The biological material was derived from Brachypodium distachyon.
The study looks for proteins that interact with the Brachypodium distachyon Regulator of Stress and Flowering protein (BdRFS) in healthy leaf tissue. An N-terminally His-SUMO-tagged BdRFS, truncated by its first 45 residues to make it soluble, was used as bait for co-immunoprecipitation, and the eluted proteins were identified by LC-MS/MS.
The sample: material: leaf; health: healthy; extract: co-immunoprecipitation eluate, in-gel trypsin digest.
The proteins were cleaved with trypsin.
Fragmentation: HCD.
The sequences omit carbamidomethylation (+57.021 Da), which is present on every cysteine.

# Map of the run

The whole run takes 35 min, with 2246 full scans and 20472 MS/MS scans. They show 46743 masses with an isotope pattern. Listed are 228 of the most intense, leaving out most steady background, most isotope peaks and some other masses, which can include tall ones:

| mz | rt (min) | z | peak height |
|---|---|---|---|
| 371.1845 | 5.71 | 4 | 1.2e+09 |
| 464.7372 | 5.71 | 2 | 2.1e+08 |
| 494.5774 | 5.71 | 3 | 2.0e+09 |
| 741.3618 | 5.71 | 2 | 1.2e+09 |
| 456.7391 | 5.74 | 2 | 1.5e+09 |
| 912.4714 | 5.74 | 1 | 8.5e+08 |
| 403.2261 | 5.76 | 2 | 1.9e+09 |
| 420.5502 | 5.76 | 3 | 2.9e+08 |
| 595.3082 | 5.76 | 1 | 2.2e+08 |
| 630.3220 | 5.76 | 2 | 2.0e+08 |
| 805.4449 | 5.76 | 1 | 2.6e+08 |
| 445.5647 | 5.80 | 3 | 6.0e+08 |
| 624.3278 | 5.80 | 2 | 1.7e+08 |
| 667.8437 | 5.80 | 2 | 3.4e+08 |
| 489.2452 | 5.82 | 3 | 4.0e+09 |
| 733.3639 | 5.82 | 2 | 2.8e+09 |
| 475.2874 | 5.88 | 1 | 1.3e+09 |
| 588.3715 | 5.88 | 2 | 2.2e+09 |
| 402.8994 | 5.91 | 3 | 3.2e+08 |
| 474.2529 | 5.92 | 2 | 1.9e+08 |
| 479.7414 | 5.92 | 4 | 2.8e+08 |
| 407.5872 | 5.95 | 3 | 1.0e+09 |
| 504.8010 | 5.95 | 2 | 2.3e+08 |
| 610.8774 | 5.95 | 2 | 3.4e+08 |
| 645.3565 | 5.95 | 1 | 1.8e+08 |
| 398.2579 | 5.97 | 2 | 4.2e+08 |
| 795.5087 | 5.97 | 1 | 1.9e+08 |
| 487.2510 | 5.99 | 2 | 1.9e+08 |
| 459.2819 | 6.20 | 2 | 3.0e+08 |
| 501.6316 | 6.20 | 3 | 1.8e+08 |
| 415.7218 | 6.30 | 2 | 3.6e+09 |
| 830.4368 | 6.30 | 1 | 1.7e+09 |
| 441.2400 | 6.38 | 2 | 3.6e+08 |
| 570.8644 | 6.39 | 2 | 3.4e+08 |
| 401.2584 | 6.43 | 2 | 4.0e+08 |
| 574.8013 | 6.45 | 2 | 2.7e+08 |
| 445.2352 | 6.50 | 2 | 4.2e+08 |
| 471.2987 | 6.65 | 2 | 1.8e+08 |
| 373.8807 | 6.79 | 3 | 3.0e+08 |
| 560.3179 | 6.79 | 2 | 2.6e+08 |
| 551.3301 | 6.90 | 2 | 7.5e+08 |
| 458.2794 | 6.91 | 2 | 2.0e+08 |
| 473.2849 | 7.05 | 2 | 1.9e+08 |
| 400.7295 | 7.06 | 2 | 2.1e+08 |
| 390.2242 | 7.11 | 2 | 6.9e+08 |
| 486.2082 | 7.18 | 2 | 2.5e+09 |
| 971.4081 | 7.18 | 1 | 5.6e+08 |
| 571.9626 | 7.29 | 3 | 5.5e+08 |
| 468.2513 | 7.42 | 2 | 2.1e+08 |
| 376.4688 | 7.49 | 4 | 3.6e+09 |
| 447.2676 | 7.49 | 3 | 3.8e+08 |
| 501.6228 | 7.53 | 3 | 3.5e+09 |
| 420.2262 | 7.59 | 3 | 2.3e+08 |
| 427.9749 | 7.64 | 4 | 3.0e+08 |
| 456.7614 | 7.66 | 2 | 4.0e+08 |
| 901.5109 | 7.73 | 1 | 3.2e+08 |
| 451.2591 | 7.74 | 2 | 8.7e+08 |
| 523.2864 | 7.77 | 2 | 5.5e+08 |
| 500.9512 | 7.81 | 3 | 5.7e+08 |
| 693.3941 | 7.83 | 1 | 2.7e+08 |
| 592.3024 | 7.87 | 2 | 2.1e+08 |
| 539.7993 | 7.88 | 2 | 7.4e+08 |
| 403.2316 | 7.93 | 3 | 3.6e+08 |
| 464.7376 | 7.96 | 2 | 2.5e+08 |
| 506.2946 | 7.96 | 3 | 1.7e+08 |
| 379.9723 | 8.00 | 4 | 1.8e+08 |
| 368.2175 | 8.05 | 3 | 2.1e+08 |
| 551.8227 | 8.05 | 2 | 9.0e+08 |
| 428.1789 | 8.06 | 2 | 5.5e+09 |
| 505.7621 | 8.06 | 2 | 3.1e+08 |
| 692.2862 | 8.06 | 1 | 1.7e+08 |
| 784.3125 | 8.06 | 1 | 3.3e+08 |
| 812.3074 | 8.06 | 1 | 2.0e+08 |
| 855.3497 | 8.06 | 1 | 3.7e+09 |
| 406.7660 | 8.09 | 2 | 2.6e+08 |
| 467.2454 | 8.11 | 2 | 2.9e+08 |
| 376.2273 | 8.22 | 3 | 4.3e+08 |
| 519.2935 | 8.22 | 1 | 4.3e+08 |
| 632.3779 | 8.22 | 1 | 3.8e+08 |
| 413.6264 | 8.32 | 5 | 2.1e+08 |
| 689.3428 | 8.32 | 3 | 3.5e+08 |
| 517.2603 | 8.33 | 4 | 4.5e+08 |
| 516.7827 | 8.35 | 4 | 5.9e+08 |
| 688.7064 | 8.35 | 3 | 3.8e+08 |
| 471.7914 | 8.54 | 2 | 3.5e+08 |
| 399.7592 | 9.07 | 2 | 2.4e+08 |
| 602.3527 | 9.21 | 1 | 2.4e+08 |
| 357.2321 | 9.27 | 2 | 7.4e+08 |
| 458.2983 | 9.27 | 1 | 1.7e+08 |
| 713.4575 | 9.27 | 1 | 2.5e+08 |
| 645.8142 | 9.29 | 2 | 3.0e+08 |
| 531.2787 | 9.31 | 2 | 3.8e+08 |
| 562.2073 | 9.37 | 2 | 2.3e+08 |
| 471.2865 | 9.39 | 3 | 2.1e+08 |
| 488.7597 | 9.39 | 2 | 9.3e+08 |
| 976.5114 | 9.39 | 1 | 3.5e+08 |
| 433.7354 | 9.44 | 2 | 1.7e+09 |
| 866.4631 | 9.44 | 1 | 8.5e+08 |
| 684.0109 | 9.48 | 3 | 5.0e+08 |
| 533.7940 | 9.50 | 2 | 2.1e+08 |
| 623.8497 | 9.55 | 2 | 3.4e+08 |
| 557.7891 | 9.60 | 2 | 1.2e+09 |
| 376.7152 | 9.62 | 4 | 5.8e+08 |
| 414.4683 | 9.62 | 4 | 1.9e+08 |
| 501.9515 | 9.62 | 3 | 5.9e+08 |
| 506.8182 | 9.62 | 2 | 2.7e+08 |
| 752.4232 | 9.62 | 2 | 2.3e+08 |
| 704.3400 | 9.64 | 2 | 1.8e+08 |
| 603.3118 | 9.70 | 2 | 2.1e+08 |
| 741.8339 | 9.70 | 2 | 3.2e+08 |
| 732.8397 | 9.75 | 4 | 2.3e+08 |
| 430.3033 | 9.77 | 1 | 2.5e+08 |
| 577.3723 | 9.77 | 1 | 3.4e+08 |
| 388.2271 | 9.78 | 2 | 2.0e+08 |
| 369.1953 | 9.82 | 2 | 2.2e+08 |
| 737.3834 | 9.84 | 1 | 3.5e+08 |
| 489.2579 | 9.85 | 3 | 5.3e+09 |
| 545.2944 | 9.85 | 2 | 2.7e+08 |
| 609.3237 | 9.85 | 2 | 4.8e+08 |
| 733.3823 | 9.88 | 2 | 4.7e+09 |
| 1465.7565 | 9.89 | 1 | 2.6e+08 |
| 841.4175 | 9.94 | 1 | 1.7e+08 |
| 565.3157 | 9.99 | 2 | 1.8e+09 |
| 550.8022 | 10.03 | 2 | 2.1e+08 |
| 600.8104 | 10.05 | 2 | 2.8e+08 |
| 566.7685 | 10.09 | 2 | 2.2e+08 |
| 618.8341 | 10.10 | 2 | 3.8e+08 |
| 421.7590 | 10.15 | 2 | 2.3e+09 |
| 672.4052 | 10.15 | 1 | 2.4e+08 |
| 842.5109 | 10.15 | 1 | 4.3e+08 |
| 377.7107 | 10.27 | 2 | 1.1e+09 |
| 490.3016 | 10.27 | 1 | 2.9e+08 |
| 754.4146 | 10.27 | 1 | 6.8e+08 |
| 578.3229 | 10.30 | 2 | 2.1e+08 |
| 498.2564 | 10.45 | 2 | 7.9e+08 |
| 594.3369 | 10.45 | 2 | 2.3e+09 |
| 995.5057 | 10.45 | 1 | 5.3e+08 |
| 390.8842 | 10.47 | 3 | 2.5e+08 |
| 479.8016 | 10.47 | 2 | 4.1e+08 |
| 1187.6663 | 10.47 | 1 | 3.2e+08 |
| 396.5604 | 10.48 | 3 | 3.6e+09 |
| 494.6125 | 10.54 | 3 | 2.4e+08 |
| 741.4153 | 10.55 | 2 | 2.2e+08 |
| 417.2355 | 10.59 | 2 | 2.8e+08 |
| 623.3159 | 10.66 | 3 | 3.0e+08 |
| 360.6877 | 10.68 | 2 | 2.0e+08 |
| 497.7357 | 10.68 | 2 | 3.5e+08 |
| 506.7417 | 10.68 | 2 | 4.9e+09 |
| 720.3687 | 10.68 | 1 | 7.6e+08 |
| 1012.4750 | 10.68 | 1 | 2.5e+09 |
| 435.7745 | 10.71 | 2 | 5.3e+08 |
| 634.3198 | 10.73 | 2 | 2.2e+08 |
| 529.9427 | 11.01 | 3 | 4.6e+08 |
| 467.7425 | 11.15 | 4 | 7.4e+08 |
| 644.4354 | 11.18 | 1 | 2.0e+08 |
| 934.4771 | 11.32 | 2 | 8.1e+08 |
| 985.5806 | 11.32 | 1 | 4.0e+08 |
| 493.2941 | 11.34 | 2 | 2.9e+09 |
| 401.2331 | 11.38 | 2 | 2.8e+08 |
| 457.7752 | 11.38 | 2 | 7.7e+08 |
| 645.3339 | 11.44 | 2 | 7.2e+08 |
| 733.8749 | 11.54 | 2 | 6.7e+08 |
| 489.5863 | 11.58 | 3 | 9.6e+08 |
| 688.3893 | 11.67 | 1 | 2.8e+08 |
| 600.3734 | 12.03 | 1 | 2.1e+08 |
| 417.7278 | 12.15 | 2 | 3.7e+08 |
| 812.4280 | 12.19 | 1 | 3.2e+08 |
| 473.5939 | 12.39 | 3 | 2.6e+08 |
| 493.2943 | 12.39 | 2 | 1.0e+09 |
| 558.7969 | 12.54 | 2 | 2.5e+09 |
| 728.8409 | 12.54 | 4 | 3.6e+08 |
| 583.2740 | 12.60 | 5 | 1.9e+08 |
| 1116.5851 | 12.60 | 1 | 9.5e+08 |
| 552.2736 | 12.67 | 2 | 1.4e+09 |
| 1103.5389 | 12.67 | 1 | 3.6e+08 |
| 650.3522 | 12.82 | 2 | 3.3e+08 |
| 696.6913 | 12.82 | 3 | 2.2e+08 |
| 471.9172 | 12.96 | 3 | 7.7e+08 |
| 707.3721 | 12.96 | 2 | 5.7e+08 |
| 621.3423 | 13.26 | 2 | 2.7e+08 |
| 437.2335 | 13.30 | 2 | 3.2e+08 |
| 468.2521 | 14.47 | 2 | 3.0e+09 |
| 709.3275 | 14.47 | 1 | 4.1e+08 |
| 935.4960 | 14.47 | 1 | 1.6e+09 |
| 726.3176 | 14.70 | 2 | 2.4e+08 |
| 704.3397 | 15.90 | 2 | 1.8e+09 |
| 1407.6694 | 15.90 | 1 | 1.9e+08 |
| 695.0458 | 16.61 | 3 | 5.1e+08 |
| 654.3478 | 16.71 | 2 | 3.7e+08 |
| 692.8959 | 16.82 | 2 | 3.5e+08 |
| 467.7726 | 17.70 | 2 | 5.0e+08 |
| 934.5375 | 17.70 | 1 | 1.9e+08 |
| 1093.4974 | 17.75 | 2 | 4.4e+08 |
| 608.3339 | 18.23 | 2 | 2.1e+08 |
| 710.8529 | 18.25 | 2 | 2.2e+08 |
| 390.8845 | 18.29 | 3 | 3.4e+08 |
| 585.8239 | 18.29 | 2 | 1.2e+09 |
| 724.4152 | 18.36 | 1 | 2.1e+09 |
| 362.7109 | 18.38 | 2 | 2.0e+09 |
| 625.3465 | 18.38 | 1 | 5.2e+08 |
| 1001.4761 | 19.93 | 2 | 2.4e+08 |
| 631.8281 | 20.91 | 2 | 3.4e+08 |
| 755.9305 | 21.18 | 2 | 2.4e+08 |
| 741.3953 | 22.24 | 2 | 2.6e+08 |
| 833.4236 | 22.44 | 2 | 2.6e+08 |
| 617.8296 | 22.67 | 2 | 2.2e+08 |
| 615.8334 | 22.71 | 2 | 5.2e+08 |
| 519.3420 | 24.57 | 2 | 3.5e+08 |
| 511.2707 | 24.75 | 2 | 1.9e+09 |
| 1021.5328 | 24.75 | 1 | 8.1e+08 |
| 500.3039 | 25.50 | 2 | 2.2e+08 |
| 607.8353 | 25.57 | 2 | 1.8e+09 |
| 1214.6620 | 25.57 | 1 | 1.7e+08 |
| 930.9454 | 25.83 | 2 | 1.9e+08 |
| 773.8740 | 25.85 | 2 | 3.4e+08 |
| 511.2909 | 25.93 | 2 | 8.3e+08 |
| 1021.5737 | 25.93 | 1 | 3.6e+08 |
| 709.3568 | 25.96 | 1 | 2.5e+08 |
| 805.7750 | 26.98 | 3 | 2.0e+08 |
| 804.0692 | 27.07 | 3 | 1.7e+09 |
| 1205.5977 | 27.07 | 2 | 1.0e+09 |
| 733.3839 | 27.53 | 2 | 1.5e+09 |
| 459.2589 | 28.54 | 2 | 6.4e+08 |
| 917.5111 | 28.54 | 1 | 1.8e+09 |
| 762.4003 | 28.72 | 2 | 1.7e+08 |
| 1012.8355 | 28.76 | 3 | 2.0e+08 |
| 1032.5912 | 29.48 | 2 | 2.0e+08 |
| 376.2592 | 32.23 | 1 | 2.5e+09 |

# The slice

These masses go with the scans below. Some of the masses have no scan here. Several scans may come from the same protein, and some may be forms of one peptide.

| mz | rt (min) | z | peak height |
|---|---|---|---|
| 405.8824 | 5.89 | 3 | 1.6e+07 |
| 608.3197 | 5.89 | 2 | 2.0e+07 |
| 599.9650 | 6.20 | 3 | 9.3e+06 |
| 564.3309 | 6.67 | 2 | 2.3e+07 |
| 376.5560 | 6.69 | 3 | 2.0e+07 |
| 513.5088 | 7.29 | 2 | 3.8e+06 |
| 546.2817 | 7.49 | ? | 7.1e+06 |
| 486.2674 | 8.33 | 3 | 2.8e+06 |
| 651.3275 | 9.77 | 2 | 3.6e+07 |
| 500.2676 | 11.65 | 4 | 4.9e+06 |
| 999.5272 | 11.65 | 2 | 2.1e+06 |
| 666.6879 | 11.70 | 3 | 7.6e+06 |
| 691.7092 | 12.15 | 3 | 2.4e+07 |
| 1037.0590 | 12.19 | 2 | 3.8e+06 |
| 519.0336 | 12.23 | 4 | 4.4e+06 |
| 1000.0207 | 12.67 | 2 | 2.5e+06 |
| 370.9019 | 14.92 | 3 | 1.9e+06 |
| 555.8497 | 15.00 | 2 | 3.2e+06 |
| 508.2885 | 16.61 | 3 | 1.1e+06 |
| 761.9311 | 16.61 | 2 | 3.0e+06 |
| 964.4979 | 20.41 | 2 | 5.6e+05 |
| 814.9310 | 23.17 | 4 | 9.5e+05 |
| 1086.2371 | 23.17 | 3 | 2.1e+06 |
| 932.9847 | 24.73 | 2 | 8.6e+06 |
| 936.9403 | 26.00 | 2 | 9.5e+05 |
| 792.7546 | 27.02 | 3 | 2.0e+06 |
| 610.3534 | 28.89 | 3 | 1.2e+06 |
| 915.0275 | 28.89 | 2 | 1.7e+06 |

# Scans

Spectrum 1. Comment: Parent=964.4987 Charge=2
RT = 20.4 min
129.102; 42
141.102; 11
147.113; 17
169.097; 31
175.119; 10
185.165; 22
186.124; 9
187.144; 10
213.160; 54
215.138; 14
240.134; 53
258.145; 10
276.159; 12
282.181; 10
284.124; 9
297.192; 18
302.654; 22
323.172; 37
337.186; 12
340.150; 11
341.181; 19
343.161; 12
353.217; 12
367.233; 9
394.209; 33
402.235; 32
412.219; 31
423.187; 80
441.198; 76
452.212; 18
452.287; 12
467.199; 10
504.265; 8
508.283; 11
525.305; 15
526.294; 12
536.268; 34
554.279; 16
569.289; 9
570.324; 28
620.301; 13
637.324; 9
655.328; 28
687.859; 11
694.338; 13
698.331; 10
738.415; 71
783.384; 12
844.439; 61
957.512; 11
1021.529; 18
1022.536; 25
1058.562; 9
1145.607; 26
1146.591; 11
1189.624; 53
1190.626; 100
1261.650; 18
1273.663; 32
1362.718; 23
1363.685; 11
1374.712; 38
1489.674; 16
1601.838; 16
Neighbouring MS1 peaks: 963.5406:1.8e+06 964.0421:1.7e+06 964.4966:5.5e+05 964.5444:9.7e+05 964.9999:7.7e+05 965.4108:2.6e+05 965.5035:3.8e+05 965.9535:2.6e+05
Assignment: [-17.0265]-QDITITGASTLPKDEVEK
How sure: confident, 99%
Other possibilities: nothing close
From: Uncharacterized protein (LOC100825296, I1HKJ4)
Ions assigned: y1-H2O 129.102, y1 147.113, y2-H2O 258.145, y2 276.159, b3 340.150, internal PKD 341.181, b4-H2O 423.187, b4 441.198, y4 504.265, b5-H2O 536.268, b5 554.279, internal PKDEV 569.289, b6 655.328, y13++ 687.859, b7-H2O 694.338, internal PKDEVE 698.331, b8 783.384, y7 844.439, y8 957.512, y9 1058.562, y10 1145.607, y12 1273.663, y13 1374.712

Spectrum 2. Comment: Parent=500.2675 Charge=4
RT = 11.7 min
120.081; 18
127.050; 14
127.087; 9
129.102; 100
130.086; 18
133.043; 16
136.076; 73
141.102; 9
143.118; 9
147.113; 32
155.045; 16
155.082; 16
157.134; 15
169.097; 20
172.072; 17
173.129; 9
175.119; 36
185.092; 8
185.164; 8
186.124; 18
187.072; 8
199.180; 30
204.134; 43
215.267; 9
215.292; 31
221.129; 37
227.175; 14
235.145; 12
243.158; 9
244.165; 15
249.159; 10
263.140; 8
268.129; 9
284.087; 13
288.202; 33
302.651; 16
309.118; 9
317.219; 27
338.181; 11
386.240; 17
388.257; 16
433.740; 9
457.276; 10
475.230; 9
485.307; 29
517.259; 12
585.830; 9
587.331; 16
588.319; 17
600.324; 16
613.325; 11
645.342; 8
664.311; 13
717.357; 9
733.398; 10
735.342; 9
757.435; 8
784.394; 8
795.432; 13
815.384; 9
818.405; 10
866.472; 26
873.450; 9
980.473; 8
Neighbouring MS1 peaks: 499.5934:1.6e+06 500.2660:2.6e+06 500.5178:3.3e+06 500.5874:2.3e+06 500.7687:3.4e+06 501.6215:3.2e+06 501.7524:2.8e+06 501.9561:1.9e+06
Assignment: IIRDDNGNVKLDCPAIGK
How sure: confident, 99%
Other possibilities: nothing close
From: Uncharacterized protein (LOC100825296, I1HKJ4)
Ions assigned: y1-H2O 129.102, y1-NH3 130.086, imm. C(cam) 133.043, y1 147.113, y2-H2O 186.124, a2 199.180, y2 204.134, b2 227.175, y5++ 243.158, y3 317.219, y4 388.257, y5 485.307, b5 613.325, y6 645.342, b7 784.394, y8 873.450, b9-NH3 980.473

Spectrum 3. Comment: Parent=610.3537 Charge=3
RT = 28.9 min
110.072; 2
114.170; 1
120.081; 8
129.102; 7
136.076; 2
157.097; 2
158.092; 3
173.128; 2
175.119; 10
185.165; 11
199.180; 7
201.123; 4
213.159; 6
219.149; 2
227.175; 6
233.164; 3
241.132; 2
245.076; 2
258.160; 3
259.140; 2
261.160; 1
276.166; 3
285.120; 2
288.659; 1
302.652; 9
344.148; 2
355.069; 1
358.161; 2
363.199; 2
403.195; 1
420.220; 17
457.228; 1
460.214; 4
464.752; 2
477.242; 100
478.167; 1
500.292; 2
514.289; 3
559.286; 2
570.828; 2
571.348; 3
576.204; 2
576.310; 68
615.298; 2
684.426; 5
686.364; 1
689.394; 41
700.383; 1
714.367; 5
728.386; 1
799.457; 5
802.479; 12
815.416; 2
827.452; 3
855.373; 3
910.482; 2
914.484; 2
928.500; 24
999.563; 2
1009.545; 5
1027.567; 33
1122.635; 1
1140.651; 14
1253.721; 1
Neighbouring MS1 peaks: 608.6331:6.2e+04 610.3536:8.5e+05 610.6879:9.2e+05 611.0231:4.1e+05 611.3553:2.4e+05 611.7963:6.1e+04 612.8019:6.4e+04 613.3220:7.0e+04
Assignment: LSLKEIDEVILVGGSTR
How sure: confident, 99%
Other possibilities: nothing close
From: Uncharacterized protein (LOC100825296, I1HKJ4)
Ions assigned: internal VG-CO 129.102, internal VG 157.097, y1-NH3 158.092, a2 173.128, y1 175.119, internal VI-CO 185.165, internal IL-CO 199.180, b2 201.123, internal VI 213.159, internal IL 227.175, internal DE 245.076, y2-H2O 258.160, y2-NH3 259.140, y2 276.166, y6++ 288.659, internal DEV 344.148, internal EID 358.161, y3 363.199, y4-NH3 403.195, y4 420.220, internal IDEV 457.228, y5-NH3 460.214, b8++ 464.752, y5 477.242, b9++ 514.289, y6-NH3 559.286, b10++ 570.828, b5 571.348, y6 576.310, b6 684.426, y7 689.394, b7 799.457, y8 802.479, b8-H2O 910.482, b8 928.500, b9 1027.567, b10-H2O 1122.635, b10 1140.651

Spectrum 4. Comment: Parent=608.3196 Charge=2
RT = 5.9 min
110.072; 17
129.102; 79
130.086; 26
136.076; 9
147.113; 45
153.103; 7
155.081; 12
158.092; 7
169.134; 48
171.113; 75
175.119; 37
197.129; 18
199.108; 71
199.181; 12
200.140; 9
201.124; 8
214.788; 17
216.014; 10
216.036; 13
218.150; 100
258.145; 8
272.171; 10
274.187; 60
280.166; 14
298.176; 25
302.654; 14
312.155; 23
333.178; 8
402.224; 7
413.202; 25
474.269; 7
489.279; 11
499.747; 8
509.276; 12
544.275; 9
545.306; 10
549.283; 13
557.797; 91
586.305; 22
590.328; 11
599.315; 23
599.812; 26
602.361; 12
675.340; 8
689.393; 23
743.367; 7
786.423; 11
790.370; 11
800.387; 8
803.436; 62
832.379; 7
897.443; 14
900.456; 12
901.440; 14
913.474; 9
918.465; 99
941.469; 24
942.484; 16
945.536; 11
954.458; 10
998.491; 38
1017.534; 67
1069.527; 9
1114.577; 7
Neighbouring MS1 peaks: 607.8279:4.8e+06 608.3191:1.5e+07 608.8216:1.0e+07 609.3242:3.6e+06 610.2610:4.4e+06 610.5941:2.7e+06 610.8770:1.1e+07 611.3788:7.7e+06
Assignment: TPVDNSLRDAK
How sure: confident, 99%
Other possibilities: nothing close
From: Uncharacterized protein (LOC100825296, I1HKJ4)
Ions assigned: y1-H2O 129.102, y1-NH3 130.086, y1 147.113, internal PV-CO 169.134, a2 171.113, internal PV 197.129, b2 199.108, y2-H2O 200.140, y2-NH3 201.124, y2 218.150, b3-H2O 280.166, b3 298.176, internal PVD 312.155, y3 333.178, y7++ 402.224, b4 413.202, y4 489.279, b9++ 499.747, y9++ 509.276, y10-NH3++ 549.283, y10++ 557.797, parent-H2O++ 599.315, parent-NH3++ 599.812, y5 602.361, y6 689.393, y7 803.436, y8-H2O 900.456, y8-NH3 901.440, y8 918.465, b9 998.491, y9 1017.534, b10 1069.527, y10 1114.577

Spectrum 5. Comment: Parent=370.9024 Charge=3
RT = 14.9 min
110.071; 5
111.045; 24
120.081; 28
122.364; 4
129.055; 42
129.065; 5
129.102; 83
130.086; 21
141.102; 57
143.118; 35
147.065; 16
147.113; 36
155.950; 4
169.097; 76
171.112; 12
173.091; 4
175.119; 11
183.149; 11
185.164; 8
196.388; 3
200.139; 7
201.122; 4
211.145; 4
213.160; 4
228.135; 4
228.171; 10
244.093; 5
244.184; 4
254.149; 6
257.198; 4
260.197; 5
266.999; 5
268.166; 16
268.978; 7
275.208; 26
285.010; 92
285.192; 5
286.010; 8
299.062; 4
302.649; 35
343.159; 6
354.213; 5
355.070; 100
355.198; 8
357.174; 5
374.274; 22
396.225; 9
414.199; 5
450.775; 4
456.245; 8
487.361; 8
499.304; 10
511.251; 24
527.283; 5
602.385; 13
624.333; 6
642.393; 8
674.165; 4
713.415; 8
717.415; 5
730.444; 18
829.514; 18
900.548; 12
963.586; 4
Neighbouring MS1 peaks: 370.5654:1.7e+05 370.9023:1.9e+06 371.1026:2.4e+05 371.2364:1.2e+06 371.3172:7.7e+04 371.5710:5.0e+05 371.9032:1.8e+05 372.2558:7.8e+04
Assignment: IPAVQDLVKK
How sure: confident, 99%
Other possibilities: nothing close
From: Uncharacterized protein (LOC100825296, I1HKJ4)
Ions assigned: y1-H2O 129.102, y1-NH3 130.086, y1 147.113, a2 183.149, b2 211.145, y4++ 244.184, y2-H2O 257.198, internal PAV 268.166, y2 275.208, internal VQD 343.159, internal QDL 357.174, y3 374.274, internal PAVQ 396.225, internal AVQD 414.199, y8++ 450.775, internal VQDL 456.245, y4 487.361, y9++ 499.304, internal PAVQD 511.251, y5 602.385, b6 624.333, y6-NH3 713.415, y6 730.444, y7 829.514, y8 900.548

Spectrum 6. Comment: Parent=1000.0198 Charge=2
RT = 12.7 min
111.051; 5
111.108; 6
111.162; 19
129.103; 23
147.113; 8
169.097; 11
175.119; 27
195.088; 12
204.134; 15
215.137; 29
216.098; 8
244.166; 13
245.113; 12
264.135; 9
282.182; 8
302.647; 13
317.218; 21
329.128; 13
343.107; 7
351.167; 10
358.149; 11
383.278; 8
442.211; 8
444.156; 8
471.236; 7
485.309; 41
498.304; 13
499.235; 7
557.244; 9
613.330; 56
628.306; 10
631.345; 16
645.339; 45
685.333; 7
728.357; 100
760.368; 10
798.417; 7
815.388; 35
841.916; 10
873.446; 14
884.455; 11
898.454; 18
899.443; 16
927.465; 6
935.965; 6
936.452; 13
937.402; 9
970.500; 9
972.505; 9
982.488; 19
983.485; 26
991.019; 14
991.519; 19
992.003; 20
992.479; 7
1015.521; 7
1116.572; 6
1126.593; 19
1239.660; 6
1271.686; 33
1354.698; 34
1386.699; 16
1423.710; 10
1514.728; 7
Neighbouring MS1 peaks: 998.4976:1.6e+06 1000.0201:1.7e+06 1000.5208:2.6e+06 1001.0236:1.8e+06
Relative to scan 2, the neutral mass is about 0.98 Da heavier. Shared peaks include scan 2's b5, y1, y2, y3, y5, y6 and y8.
Assignment: IIRDDN[+0.9840]GNVKLDCPAIGK
How sure: confident, 98%
Other possibilities: nothing close
From: Uncharacterized protein (LOC100825296, I1HKJ4)
Ions assigned: y1-H2O 129.103, y1 147.113, internal PA 169.097, y2 204.134, internal PAI 282.182, y3 317.218, internal CPA 329.128, b3 383.278, internal CPAI 442.211, internal DCPA 444.156, y5 485.309, b4 498.304, b5 613.330, y6-NH3 628.306, y6 645.339, b6 728.357, y7 760.368, b15++ 841.916, y8 873.446, b16++ 898.454, parent-H2O++ 991.019, parent-H2O++ 13C 991.519, b10 1126.593, b11 1239.660, y12 1271.686, b12 1354.698, y13 1386.699, b13 1514.728

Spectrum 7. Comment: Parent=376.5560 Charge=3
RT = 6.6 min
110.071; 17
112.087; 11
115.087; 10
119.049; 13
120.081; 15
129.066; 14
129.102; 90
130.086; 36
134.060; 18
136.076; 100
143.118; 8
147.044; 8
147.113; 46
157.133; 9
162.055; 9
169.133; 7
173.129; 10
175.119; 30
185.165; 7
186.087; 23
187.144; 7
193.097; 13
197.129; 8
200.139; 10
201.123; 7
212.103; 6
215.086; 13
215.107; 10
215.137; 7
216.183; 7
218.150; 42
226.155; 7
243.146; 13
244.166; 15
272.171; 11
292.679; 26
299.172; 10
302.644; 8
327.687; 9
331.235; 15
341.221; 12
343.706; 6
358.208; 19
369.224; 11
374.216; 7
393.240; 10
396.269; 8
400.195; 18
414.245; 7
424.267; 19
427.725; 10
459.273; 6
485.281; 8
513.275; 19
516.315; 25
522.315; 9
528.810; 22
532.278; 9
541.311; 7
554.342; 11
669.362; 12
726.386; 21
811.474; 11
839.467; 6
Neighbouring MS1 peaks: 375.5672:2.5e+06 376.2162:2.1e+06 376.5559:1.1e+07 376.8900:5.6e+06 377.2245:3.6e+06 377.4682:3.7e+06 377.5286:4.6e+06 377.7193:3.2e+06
Assignment: AGDRLVGQIAK
How sure: probable, 95%
Other possibilities: nothing close
From: Uncharacterized protein (LOC100825296, I1HKJ4)
Ions assigned: imm. R-NH3 112.087, b2 129.066, y1-H2O 129.102, y1-NH3 130.086, y1 147.113, y2-H2O 200.139, y2-NH3 201.123, y2 218.150, internal GQI 299.172, y3 331.235, b4 400.195, a5 485.281, b5 513.275, y5 516.315, y10++ 528.810, b7 669.362

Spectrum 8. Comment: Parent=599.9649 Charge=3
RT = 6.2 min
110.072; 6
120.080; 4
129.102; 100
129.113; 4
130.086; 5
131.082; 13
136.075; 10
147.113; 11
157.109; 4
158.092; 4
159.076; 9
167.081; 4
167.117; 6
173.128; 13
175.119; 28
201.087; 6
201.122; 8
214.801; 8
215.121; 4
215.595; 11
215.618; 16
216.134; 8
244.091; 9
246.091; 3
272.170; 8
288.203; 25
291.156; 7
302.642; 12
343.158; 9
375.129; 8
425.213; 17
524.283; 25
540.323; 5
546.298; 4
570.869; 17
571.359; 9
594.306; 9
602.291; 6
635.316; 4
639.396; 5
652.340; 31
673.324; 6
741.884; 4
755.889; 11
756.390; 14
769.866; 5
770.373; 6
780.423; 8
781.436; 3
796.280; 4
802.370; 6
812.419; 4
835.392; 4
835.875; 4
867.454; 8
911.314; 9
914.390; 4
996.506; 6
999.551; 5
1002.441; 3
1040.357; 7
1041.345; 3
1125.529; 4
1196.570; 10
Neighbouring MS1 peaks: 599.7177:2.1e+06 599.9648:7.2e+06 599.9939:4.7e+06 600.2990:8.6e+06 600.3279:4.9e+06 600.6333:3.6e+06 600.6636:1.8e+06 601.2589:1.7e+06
Assignment: KMNEVAEESKQVSYR
How sure: confident, 99%
Other possibilities: nothing close
From: Uncharacterized protein (LOC100825296, I1HKJ4)
Ions assigned: imm. R 129.113, imm. Y 136.075, y1-H2O 157.109, y1-NH3 158.092, y1 175.119, internal NEV 343.158, internal MNE 375.129, y3 425.213, y4 524.283, b5 602.291, y5-NH3 635.316, y5 652.340, b6 673.324, y13++ 769.866, y13++ 13C 770.373, y6 780.423, b7 802.370, y14++ 835.392, y7 867.454, b8-NH3 914.390, y8 996.506, y9 1125.529, y10 1196.570

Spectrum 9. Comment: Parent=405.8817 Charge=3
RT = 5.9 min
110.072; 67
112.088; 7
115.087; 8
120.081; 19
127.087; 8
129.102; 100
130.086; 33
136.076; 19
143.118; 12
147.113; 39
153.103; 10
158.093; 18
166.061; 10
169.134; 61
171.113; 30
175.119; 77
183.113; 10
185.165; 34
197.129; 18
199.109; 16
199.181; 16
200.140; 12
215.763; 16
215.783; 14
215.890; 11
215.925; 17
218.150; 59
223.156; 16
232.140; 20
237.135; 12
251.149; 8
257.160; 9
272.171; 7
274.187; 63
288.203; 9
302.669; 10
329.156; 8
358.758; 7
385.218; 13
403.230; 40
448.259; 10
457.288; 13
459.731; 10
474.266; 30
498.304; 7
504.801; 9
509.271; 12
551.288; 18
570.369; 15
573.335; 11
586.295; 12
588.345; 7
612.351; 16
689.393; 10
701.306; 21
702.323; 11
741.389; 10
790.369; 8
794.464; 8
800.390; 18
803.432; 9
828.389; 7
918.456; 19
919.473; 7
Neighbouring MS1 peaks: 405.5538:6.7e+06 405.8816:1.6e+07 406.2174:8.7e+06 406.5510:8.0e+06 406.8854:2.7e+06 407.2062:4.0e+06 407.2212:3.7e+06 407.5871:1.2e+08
Same neutral mass as scan 4, at another charge and at about the same time. Shared peaks include scan 4's b2, y1, y2, y6, y7, y8 and y9++.
Assignment: TPVDNSLRDAK
How sure: confident, 99%
Other possibilities: nothing close
From: Uncharacterized protein (LOC100825296, I1HKJ4)
Ions assigned: imm. R-NH3 112.088, y1-H2O 129.102, y1-NH3 130.086, y1 147.113, a2 171.113, b2 199.109, y2-H2O 200.140, y2 218.150, y8++ 459.731, y9++ 509.271, y6 689.393, y7 803.432, y8 918.456

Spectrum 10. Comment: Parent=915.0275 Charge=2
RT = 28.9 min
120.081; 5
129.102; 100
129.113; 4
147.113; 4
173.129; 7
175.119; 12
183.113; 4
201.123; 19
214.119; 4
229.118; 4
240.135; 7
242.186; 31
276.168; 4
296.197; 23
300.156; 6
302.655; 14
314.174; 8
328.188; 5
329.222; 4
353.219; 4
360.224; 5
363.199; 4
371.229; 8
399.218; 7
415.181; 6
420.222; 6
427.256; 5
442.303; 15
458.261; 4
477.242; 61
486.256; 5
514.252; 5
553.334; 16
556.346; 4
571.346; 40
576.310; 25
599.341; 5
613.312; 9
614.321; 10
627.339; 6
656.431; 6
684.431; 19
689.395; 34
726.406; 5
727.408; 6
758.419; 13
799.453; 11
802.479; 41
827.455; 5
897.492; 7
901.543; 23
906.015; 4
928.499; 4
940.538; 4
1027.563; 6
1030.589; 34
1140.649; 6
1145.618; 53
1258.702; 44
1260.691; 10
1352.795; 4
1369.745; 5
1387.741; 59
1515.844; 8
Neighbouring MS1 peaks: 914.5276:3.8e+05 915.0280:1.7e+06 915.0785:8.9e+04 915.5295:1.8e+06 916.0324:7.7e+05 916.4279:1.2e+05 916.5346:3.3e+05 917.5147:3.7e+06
The same neutral mass as scan 3, in a different charge state and at about the same time. The peaks in common include scan 3's y1, y2, y3, y4, y5, y6, y7 and y8.
Assignment: LSLKEIDEVILVGGSTR
How sure: confident, 99%
Other possibilities: nothing close
From: Uncharacterized protein (LOC100825296, I1HKJ4)
Ions assigned: imm. R 129.113, a2 173.129, y1 175.119, b2-H2O 183.113, b2 201.123, internal VGG 214.119, internal ID 229.118, internal LK 242.186, y2 276.168, b3-H2O 296.197, internal LKE-H2O 353.219, y3 363.199, internal LKE 371.229, y4 420.222, b4 442.303, internal SLKE 458.261, y5 477.242, internal KEID 486.256, b5-H2O 553.334, b5 571.346, y6 576.310, a6 656.431, b6 684.431, y7 689.395, y14++ 758.419, b7 799.453, y8 802.479, y9 901.543, parent-H2O++ 906.015, b8 928.499, b9 1027.563, y10 1030.589, b10 1140.649, y11 1145.618, y12 1258.702, b12 1352.795, y13-H2O 1369.745, y13 1387.741, y14 1515.844

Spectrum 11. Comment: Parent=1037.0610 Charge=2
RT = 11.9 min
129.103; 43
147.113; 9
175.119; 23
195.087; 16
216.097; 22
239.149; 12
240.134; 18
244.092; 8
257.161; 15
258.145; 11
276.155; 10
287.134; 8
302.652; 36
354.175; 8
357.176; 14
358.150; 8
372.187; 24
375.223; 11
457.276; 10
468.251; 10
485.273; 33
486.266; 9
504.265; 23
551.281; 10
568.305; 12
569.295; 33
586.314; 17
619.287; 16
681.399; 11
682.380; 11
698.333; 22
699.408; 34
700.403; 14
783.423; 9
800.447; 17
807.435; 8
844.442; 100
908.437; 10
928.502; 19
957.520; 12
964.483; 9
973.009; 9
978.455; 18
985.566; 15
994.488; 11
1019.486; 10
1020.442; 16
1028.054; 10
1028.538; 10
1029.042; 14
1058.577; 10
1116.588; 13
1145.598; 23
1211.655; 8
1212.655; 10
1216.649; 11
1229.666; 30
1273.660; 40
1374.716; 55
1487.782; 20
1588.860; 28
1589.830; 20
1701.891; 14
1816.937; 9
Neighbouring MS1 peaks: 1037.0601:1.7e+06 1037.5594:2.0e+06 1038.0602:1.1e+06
Relative to scan 1, this peptide measures about 145.12 Da heavier. The peaks in common include that scan's y2, y4, y7, y8, y9, y10, y12 and y13. Shifted by that mass: scan 1's b3 to 485.273 (b4 here), b4 to 586.314 (b5 here), b5 to 699.408 (b6 here), b6 to 800.447 (b7 here), b8 to 928.502 (b9 here).
Assignment: KQDITITGASTLPKDEVEK
How sure: confident, 99%
Other possibilities: nothing close
From: Uncharacterized protein (LOC100825296, I1HKJ4)
Ions assigned: y1-H2O 129.103, y1 147.113, internal GAS 216.097, b2-H2O 239.149, b2-NH3 240.134, internal QD 244.092, b2 257.161, y2-H2O 258.145, y2 276.155, b3-H2O 354.175, internal QDI 357.176, b3 372.187, y3 375.223, a4 457.276, b4-NH3 468.251, b4 485.273, y4 504.265, b5-H2O 568.305, b5-NH3 569.295, b5 586.314, y5 619.287, b6-H2O 681.399, b6-NH3 682.380, internal PKDEVE 698.333, b6 699.408, b7-NH3 783.423, b7 800.447, y7 844.442, b9 928.502, y8 957.520, y18-NH3++ 964.483, y18++ 973.009, parent-H2O++ 1028.054, parent-NH3++ 1028.538, parent-NH3++ 13C 1029.042, y9 1058.577, b11 1116.588, y10 1145.598, b12-H2O 1211.655, b12-NH3 1212.655, y11 1216.649, b12 1229.666, y12 1273.660, y13 1374.716, y14 1487.782, y15 1588.860, y17 1816.937

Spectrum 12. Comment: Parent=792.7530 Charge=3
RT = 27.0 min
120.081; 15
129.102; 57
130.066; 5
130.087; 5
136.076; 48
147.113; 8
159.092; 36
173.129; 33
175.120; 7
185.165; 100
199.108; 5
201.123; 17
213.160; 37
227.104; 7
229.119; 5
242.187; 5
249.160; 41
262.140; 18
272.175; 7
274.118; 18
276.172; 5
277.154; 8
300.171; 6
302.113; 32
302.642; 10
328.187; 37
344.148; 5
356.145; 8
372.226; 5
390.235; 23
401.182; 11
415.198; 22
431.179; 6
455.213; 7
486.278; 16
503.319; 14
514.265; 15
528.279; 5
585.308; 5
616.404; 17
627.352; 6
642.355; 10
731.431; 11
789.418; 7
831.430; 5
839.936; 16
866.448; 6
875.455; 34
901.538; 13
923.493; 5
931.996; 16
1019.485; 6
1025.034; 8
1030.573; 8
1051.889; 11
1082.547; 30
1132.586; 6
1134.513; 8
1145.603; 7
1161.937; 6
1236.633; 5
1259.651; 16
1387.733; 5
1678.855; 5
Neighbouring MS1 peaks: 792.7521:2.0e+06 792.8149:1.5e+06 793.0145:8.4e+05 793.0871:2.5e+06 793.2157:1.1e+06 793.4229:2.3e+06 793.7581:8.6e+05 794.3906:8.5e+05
Assignment: IVDWLAGSFKNDEGIDLLKDK
How sure: confident, 99%
Other possibilities: nothing close
From: Uncharacterized protein (LOC100825296, I1HKJ4)
Ions assigned: imm. F 120.081, y1-H2O 129.102, y1-NH3 130.087, y1 147.113, imm. W 159.092, a2 185.165, internal ID-CO 201.123, b2 213.160, internal ID 229.119, internal LK 242.187, y2 262.140, internal WL-CO 272.175, internal DW-CO 274.118, internal FK 276.172, internal WL 300.171, internal DW 302.113, b3 328.187, y3-H2O 372.226, y3 390.235, internal VDW 401.182, internal DWL 415.198, y4 503.319, b4 514.265, y5 616.404, b5 627.352, y6 731.431, y15-NH3++ 831.430, y15++ 839.936, y16-H2O++ 866.448, y16++ 875.455, y8 901.538, y17-NH3++ 923.493, y17++ 931.996, y18++ 1025.034, y9 1030.573, y19++ 1082.547, y10 1145.603, y11 1259.651, y12 1387.733, y15 1678.855

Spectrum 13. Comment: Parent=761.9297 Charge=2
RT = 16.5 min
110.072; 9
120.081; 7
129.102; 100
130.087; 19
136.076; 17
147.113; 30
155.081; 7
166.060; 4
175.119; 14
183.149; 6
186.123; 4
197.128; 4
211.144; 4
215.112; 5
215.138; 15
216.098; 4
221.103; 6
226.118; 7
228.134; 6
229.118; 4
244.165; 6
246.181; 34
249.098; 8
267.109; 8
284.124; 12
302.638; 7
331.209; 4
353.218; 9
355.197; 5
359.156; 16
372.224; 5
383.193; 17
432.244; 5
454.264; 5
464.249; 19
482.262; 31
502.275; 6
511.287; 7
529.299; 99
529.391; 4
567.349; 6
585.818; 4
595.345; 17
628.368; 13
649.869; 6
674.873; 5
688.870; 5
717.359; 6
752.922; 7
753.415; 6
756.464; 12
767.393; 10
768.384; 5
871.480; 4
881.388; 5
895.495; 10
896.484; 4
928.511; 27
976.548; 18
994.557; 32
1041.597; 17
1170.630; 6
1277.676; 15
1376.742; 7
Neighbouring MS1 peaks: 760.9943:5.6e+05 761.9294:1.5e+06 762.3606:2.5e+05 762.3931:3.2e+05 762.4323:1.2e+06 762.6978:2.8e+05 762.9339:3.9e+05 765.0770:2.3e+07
Assignment: [-17.0265]-QLKELGDKVPGEVK
How sure: confident, 99%
Other possibilities: nothing close
From: Uncharacterized protein (LOC100825296, I1HKJ4)
Ions assigned: y1-H2O 129.102, y1-NH3 130.087, y1 147.113, internal PG 155.081, a2 197.128, internal EV 229.118, y2 246.181, internal PGE 284.124, b3 353.218, internal VPGE 383.193, y4 432.244, a4 454.264, b4-H2O 464.249, b4 482.262, y5-H2O 511.287, y5 529.299, a5 567.349, y11++ 585.818, b5 595.345, y6 628.368, y12++ 649.869, b13++ 688.870, parent-H2O++ 752.922, parent-NH3++ 753.415, y7 756.464, b7 767.393, y8 871.480, b8 895.495, y9 928.511, b9-H2O 976.548, b9 994.557, y10 1041.597, y11 1170.630, b12 1277.676, b13 1376.742

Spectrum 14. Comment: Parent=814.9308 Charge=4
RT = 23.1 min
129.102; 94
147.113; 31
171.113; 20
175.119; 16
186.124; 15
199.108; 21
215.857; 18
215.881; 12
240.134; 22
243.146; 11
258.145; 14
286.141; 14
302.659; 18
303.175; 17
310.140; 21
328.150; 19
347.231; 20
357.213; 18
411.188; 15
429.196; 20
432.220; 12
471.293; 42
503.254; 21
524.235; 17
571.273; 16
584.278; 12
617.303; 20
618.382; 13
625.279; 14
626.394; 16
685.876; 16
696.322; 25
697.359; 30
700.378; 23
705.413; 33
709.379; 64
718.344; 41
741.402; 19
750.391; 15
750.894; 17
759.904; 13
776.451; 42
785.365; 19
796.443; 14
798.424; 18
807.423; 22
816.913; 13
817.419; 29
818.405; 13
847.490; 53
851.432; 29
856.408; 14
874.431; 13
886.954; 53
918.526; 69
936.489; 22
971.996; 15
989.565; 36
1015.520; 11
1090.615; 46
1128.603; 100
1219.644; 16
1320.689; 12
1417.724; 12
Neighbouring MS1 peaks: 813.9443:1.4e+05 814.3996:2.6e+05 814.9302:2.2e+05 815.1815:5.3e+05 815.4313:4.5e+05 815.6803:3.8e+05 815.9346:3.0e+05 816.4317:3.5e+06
Assignment: EKVVGIDLGTTNSAVAAMEGGKPTIVTNAEGAR
How sure: confident, 99%
Other possibilities: nothing close
From: Uncharacterized protein (LOC100825296, I1HKJ4)
Ions assigned: y1 175.119, b2-H2O 240.134, internal GGK 243.146, b2 258.145, internal GID 286.141, y3 303.175, b3 357.213, y4 432.220, y5 503.254, y6 617.303, b6 626.394, y14++ 685.876, y7 718.344, b7 741.402, y15++ 750.391, y15++ 13C 750.894, y8 817.419, y17++ 851.432, y18++ 886.954, y19++ 936.489, y20++ 971.996, y21++ 1015.520, y11 1128.603, b27++ 1320.689

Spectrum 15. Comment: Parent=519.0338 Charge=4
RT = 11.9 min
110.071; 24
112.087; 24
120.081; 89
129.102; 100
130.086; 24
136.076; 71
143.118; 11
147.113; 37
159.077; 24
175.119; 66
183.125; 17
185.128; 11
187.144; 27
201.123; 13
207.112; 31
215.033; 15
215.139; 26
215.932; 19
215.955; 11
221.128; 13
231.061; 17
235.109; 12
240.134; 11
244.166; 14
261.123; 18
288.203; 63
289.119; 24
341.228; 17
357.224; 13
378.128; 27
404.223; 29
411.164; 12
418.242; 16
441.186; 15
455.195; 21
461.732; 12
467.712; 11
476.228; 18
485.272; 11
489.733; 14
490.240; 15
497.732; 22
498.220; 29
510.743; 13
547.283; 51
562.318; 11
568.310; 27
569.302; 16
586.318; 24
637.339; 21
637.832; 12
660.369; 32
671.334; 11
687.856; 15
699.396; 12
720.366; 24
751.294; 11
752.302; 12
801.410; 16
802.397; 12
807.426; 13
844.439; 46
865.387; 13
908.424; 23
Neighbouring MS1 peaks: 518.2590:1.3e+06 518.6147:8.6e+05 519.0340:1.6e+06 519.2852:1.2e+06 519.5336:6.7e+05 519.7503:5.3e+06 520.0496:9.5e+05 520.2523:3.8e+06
Same neutral mass as scan 11, in a different charge state and at about the same time. Recurring here: that scan's b4, b5, b6, y1 and y7.
Assignment: KQDITITGASTLPKDEVEK
How sure: probable, 90%
Other possibilities: nothing close
From: Uncharacterized protein (LOC100825296, I1HKJ4)
Ions assigned: b2-H2O++ 120.081, y1-H2O 129.102, y1-NH3 130.086, y1 147.113, b2-NH3 240.134, b4 485.272, b5-H2O 568.310, b5-NH3 569.302, b5 586.318, y12++ 637.339, y13++ 687.856, b6 699.396, y7 844.439

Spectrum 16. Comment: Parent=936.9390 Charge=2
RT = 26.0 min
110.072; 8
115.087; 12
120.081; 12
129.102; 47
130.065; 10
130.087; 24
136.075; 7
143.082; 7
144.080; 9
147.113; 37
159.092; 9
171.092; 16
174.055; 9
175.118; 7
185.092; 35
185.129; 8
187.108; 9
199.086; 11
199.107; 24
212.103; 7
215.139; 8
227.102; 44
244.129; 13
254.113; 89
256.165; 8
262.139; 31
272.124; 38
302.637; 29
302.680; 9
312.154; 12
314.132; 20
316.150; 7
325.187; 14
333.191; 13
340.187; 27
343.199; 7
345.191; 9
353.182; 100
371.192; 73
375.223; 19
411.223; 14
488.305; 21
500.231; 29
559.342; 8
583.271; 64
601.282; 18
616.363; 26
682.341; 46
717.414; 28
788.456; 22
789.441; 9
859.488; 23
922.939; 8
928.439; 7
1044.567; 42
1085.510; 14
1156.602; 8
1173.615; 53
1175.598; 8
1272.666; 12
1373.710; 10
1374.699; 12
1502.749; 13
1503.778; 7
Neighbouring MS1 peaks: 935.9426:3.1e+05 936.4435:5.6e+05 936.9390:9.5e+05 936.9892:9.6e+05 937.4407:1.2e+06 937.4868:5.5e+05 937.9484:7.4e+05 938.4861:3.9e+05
Assignment: unidentified

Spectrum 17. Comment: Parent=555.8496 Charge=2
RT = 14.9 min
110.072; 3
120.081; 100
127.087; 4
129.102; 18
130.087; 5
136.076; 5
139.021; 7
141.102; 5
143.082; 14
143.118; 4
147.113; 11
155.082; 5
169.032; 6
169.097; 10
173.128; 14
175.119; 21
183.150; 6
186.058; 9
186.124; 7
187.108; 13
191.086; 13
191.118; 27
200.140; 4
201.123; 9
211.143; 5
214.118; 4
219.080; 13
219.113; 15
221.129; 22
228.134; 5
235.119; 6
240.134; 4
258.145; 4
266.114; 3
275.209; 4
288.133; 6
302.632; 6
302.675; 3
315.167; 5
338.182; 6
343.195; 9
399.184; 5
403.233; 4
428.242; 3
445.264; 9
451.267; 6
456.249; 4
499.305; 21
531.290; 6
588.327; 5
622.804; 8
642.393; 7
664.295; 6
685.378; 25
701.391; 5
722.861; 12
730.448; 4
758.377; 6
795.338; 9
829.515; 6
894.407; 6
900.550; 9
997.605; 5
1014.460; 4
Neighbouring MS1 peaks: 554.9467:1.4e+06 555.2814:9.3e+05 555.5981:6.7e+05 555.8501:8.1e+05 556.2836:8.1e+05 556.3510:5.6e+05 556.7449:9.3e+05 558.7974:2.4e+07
Same neutral mass as scan 5, at another charge and at about the same time. Shared peaks include scan 5's b2, y1, y2, y6, y7, y8 and y9++.
Assignment: IPAVQDLVKK
How sure: probable, 90%
Other possibilities: nothing close
From: Uncharacterized protein (LOC100825296, I1HKJ4)
Ions assigned: y1-H2O 129.102, y1-NH3 130.087, y1 147.113, a2 183.150, b2 211.143, y2 275.209, y9++ 499.305, y6 730.448, y7 829.515, y8 900.550, y9 997.605

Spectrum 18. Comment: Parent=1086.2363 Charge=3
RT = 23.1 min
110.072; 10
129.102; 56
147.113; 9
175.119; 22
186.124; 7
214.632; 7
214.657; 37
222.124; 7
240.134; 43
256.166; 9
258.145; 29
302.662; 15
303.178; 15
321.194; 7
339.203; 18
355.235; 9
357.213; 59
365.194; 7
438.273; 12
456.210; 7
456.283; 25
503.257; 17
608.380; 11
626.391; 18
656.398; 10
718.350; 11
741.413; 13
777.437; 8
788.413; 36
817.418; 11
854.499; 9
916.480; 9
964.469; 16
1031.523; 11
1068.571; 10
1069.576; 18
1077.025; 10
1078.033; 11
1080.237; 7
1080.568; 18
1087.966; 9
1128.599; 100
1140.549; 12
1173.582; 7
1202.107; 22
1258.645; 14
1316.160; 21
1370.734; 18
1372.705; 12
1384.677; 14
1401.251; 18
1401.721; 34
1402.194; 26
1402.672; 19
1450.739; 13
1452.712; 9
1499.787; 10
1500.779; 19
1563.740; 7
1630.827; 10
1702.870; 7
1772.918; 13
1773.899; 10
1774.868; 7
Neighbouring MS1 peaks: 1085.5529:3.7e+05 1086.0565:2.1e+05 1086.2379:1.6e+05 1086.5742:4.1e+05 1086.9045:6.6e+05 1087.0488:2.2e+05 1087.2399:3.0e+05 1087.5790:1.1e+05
Same neutral mass as scan 14, at another charge and at about the same time. Shared peaks include that scan's b6, b7, y1, y3, y5, y7, y8 and y11.
Assignment: EKVVGIDLGTTNSAVAAMEGGKPTIVTNAEGAR
How sure: confident, 99%
Other possibilities: nothing close
From: Uncharacterized protein (LOC100825296, I1HKJ4)
Ions assigned: y1 175.119, internal GK 186.124, b2-H2O 240.134, internal VVG 256.166, b2 258.145, y3 303.178, b3-H2O 339.203, b3 357.213, b4-H2O 438.273, b4 456.283, y5 503.257, b6-H2O 608.380, b6 626.391, y7 718.350, b7 741.413, y8 817.418, b8 854.499, parent-H2O+++ 1080.237, parent-NH3+++ 1080.568, y11 1128.599, y24++ 1173.582, y25++ 1202.107, y26++ 1258.645, y27++ 1316.160, y14 1370.734, y28++ 1372.705, y30++ 1450.739, y15 1499.787, y16 1630.827, y18 1772.918

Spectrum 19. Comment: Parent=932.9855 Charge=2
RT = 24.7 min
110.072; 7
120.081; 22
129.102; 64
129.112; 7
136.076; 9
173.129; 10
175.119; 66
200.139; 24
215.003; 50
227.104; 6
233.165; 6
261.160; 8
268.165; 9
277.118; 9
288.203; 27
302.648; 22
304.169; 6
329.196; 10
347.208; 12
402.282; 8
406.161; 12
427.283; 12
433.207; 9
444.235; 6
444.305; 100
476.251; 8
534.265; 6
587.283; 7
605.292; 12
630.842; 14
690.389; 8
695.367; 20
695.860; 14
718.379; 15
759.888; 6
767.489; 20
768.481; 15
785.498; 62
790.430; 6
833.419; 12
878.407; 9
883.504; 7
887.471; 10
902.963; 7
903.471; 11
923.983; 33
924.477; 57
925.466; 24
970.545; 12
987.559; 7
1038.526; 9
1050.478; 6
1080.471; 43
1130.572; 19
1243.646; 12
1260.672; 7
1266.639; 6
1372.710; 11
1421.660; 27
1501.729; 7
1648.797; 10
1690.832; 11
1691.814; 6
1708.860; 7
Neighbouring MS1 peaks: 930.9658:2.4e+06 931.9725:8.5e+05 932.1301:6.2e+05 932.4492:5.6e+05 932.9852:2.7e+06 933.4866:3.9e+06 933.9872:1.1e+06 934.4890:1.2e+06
Assignment: AKFEELCSDLLDRLR
How sure: confident, 99%
Other possibilities: nothing close
From: Uncharacterized protein (LOC100825296, I1HKJ4)
Ions assigned: imm. F 120.081, imm. R 129.112, y1 175.119, b2 200.139, internal FE 277.118, y2 288.203, b3-H2O 329.196, b3 347.208, internal FEE 406.161, y3 444.305, b4 476.251, b5-H2O 587.283, b5 605.292, y10++ 630.842, y11++ 695.367, b6 718.379, y12++ 759.888, y6-H2O 767.489, y6-NH3 768.481, y6 785.498, y13++ 833.419, b7 878.407, y7-NH3 883.504, parent-H2O++ 923.983, parent-NH3++ 924.477, y8 987.559, b9 1080.471, y9-NH3 1130.572, y10-NH3 1243.646, y10 1260.672, b12 1421.660, y12-NH3 1501.729, y13-NH3 1648.797, b14 1690.832

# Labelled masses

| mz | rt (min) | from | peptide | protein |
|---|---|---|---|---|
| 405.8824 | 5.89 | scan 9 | TPVDNSLRDAK | Uncharacterized protein (I1HKJ4) |
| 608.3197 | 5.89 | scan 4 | TPVDNSLRDAK | Uncharacterized protein (I1HKJ4) |
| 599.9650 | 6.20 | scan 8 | KMNEVAEESKQVSYR | Uncharacterized protein (I1HKJ4) |
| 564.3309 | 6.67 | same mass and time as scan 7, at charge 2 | AGDRLVGQIAK | Uncharacterized protein (I1HKJ4) |
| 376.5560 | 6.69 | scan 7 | AGDRLVGQIAK | Uncharacterized protein (I1HKJ4) |
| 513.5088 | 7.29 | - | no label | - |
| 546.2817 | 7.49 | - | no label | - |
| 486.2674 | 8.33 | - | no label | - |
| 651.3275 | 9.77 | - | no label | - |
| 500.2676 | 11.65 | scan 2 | IIRDDNGNVKLDCPAIGK | Uncharacterized protein (I1HKJ4) |
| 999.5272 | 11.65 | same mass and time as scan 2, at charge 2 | IIRDDNGNVKLDCPAIGK | Uncharacterized protein (I1HKJ4) |
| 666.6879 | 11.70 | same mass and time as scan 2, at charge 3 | IIRDDNGNVKLDCPAIGK | Uncharacterized protein (I1HKJ4) |
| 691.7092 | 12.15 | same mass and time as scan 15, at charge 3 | KQDITITGASTLPKDEVEK | Uncharacterized protein (I1HKJ4) |
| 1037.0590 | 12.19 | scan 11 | KQDITITGASTLPKDEVEK | Uncharacterized protein (I1HKJ4) |
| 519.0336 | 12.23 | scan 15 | KQDITITGASTLPKDEVEK | Uncharacterized protein (I1HKJ4) |
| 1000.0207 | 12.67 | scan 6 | IIRDDN[+0.9840]GNVKLDCPAIGK | Uncharacterized protein (I1HKJ4) |
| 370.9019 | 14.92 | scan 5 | IPAVQDLVKK | Uncharacterized protein (I1HKJ4) |
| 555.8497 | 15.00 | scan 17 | IPAVQDLVKK | Uncharacterized protein (I1HKJ4) |
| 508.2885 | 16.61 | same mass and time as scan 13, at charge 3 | [-17.0265]-QLKELGDKVPGEVK | Uncharacterized protein (I1HKJ4) |
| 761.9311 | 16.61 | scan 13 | [-17.0265]-QLKELGDKVPGEVK | Uncharacterized protein (I1HKJ4) |
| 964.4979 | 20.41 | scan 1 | [-17.0265]-QDITITGASTLPKDEVEK | Uncharacterized protein (I1HKJ4) |
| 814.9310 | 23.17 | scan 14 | EKVVGIDLGTTNSAVAAMEGGKPTIVTNAEGAR | Uncharacterized protein (I1HKJ4) |
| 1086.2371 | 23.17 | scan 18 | EKVVGIDLGTTNSAVAAMEGGKPTIVTNAEGAR | Uncharacterized protein (I1HKJ4) |
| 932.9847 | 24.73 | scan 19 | AKFEELCSDLLDRLR | Uncharacterized protein (I1HKJ4) |
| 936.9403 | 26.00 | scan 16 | no label | - |
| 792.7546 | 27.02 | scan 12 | IVDWLAGSFKNDEGIDLLKDK | Uncharacterized protein (I1HKJ4) |
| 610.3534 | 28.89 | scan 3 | LSLKEIDEVILVGGSTR | Uncharacterized protein (I1HKJ4) |
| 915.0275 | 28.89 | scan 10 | LSLKEIDEVILVGGSTR | Uncharacterized protein (I1HKJ4) |

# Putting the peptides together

- Scans 1, 2, 3, 4, 5, 6, 7, 8, 9, 10, 11, 12, 13, 14, 15, 17, 18 and 19: 12 peptides of Uncharacterized protein (LOC100825296, I1HKJ4). These scans cover residues 47-79, 90-100, 121-153, 276-296, 343-395, 536-554 and 589-602 of its 684 residues.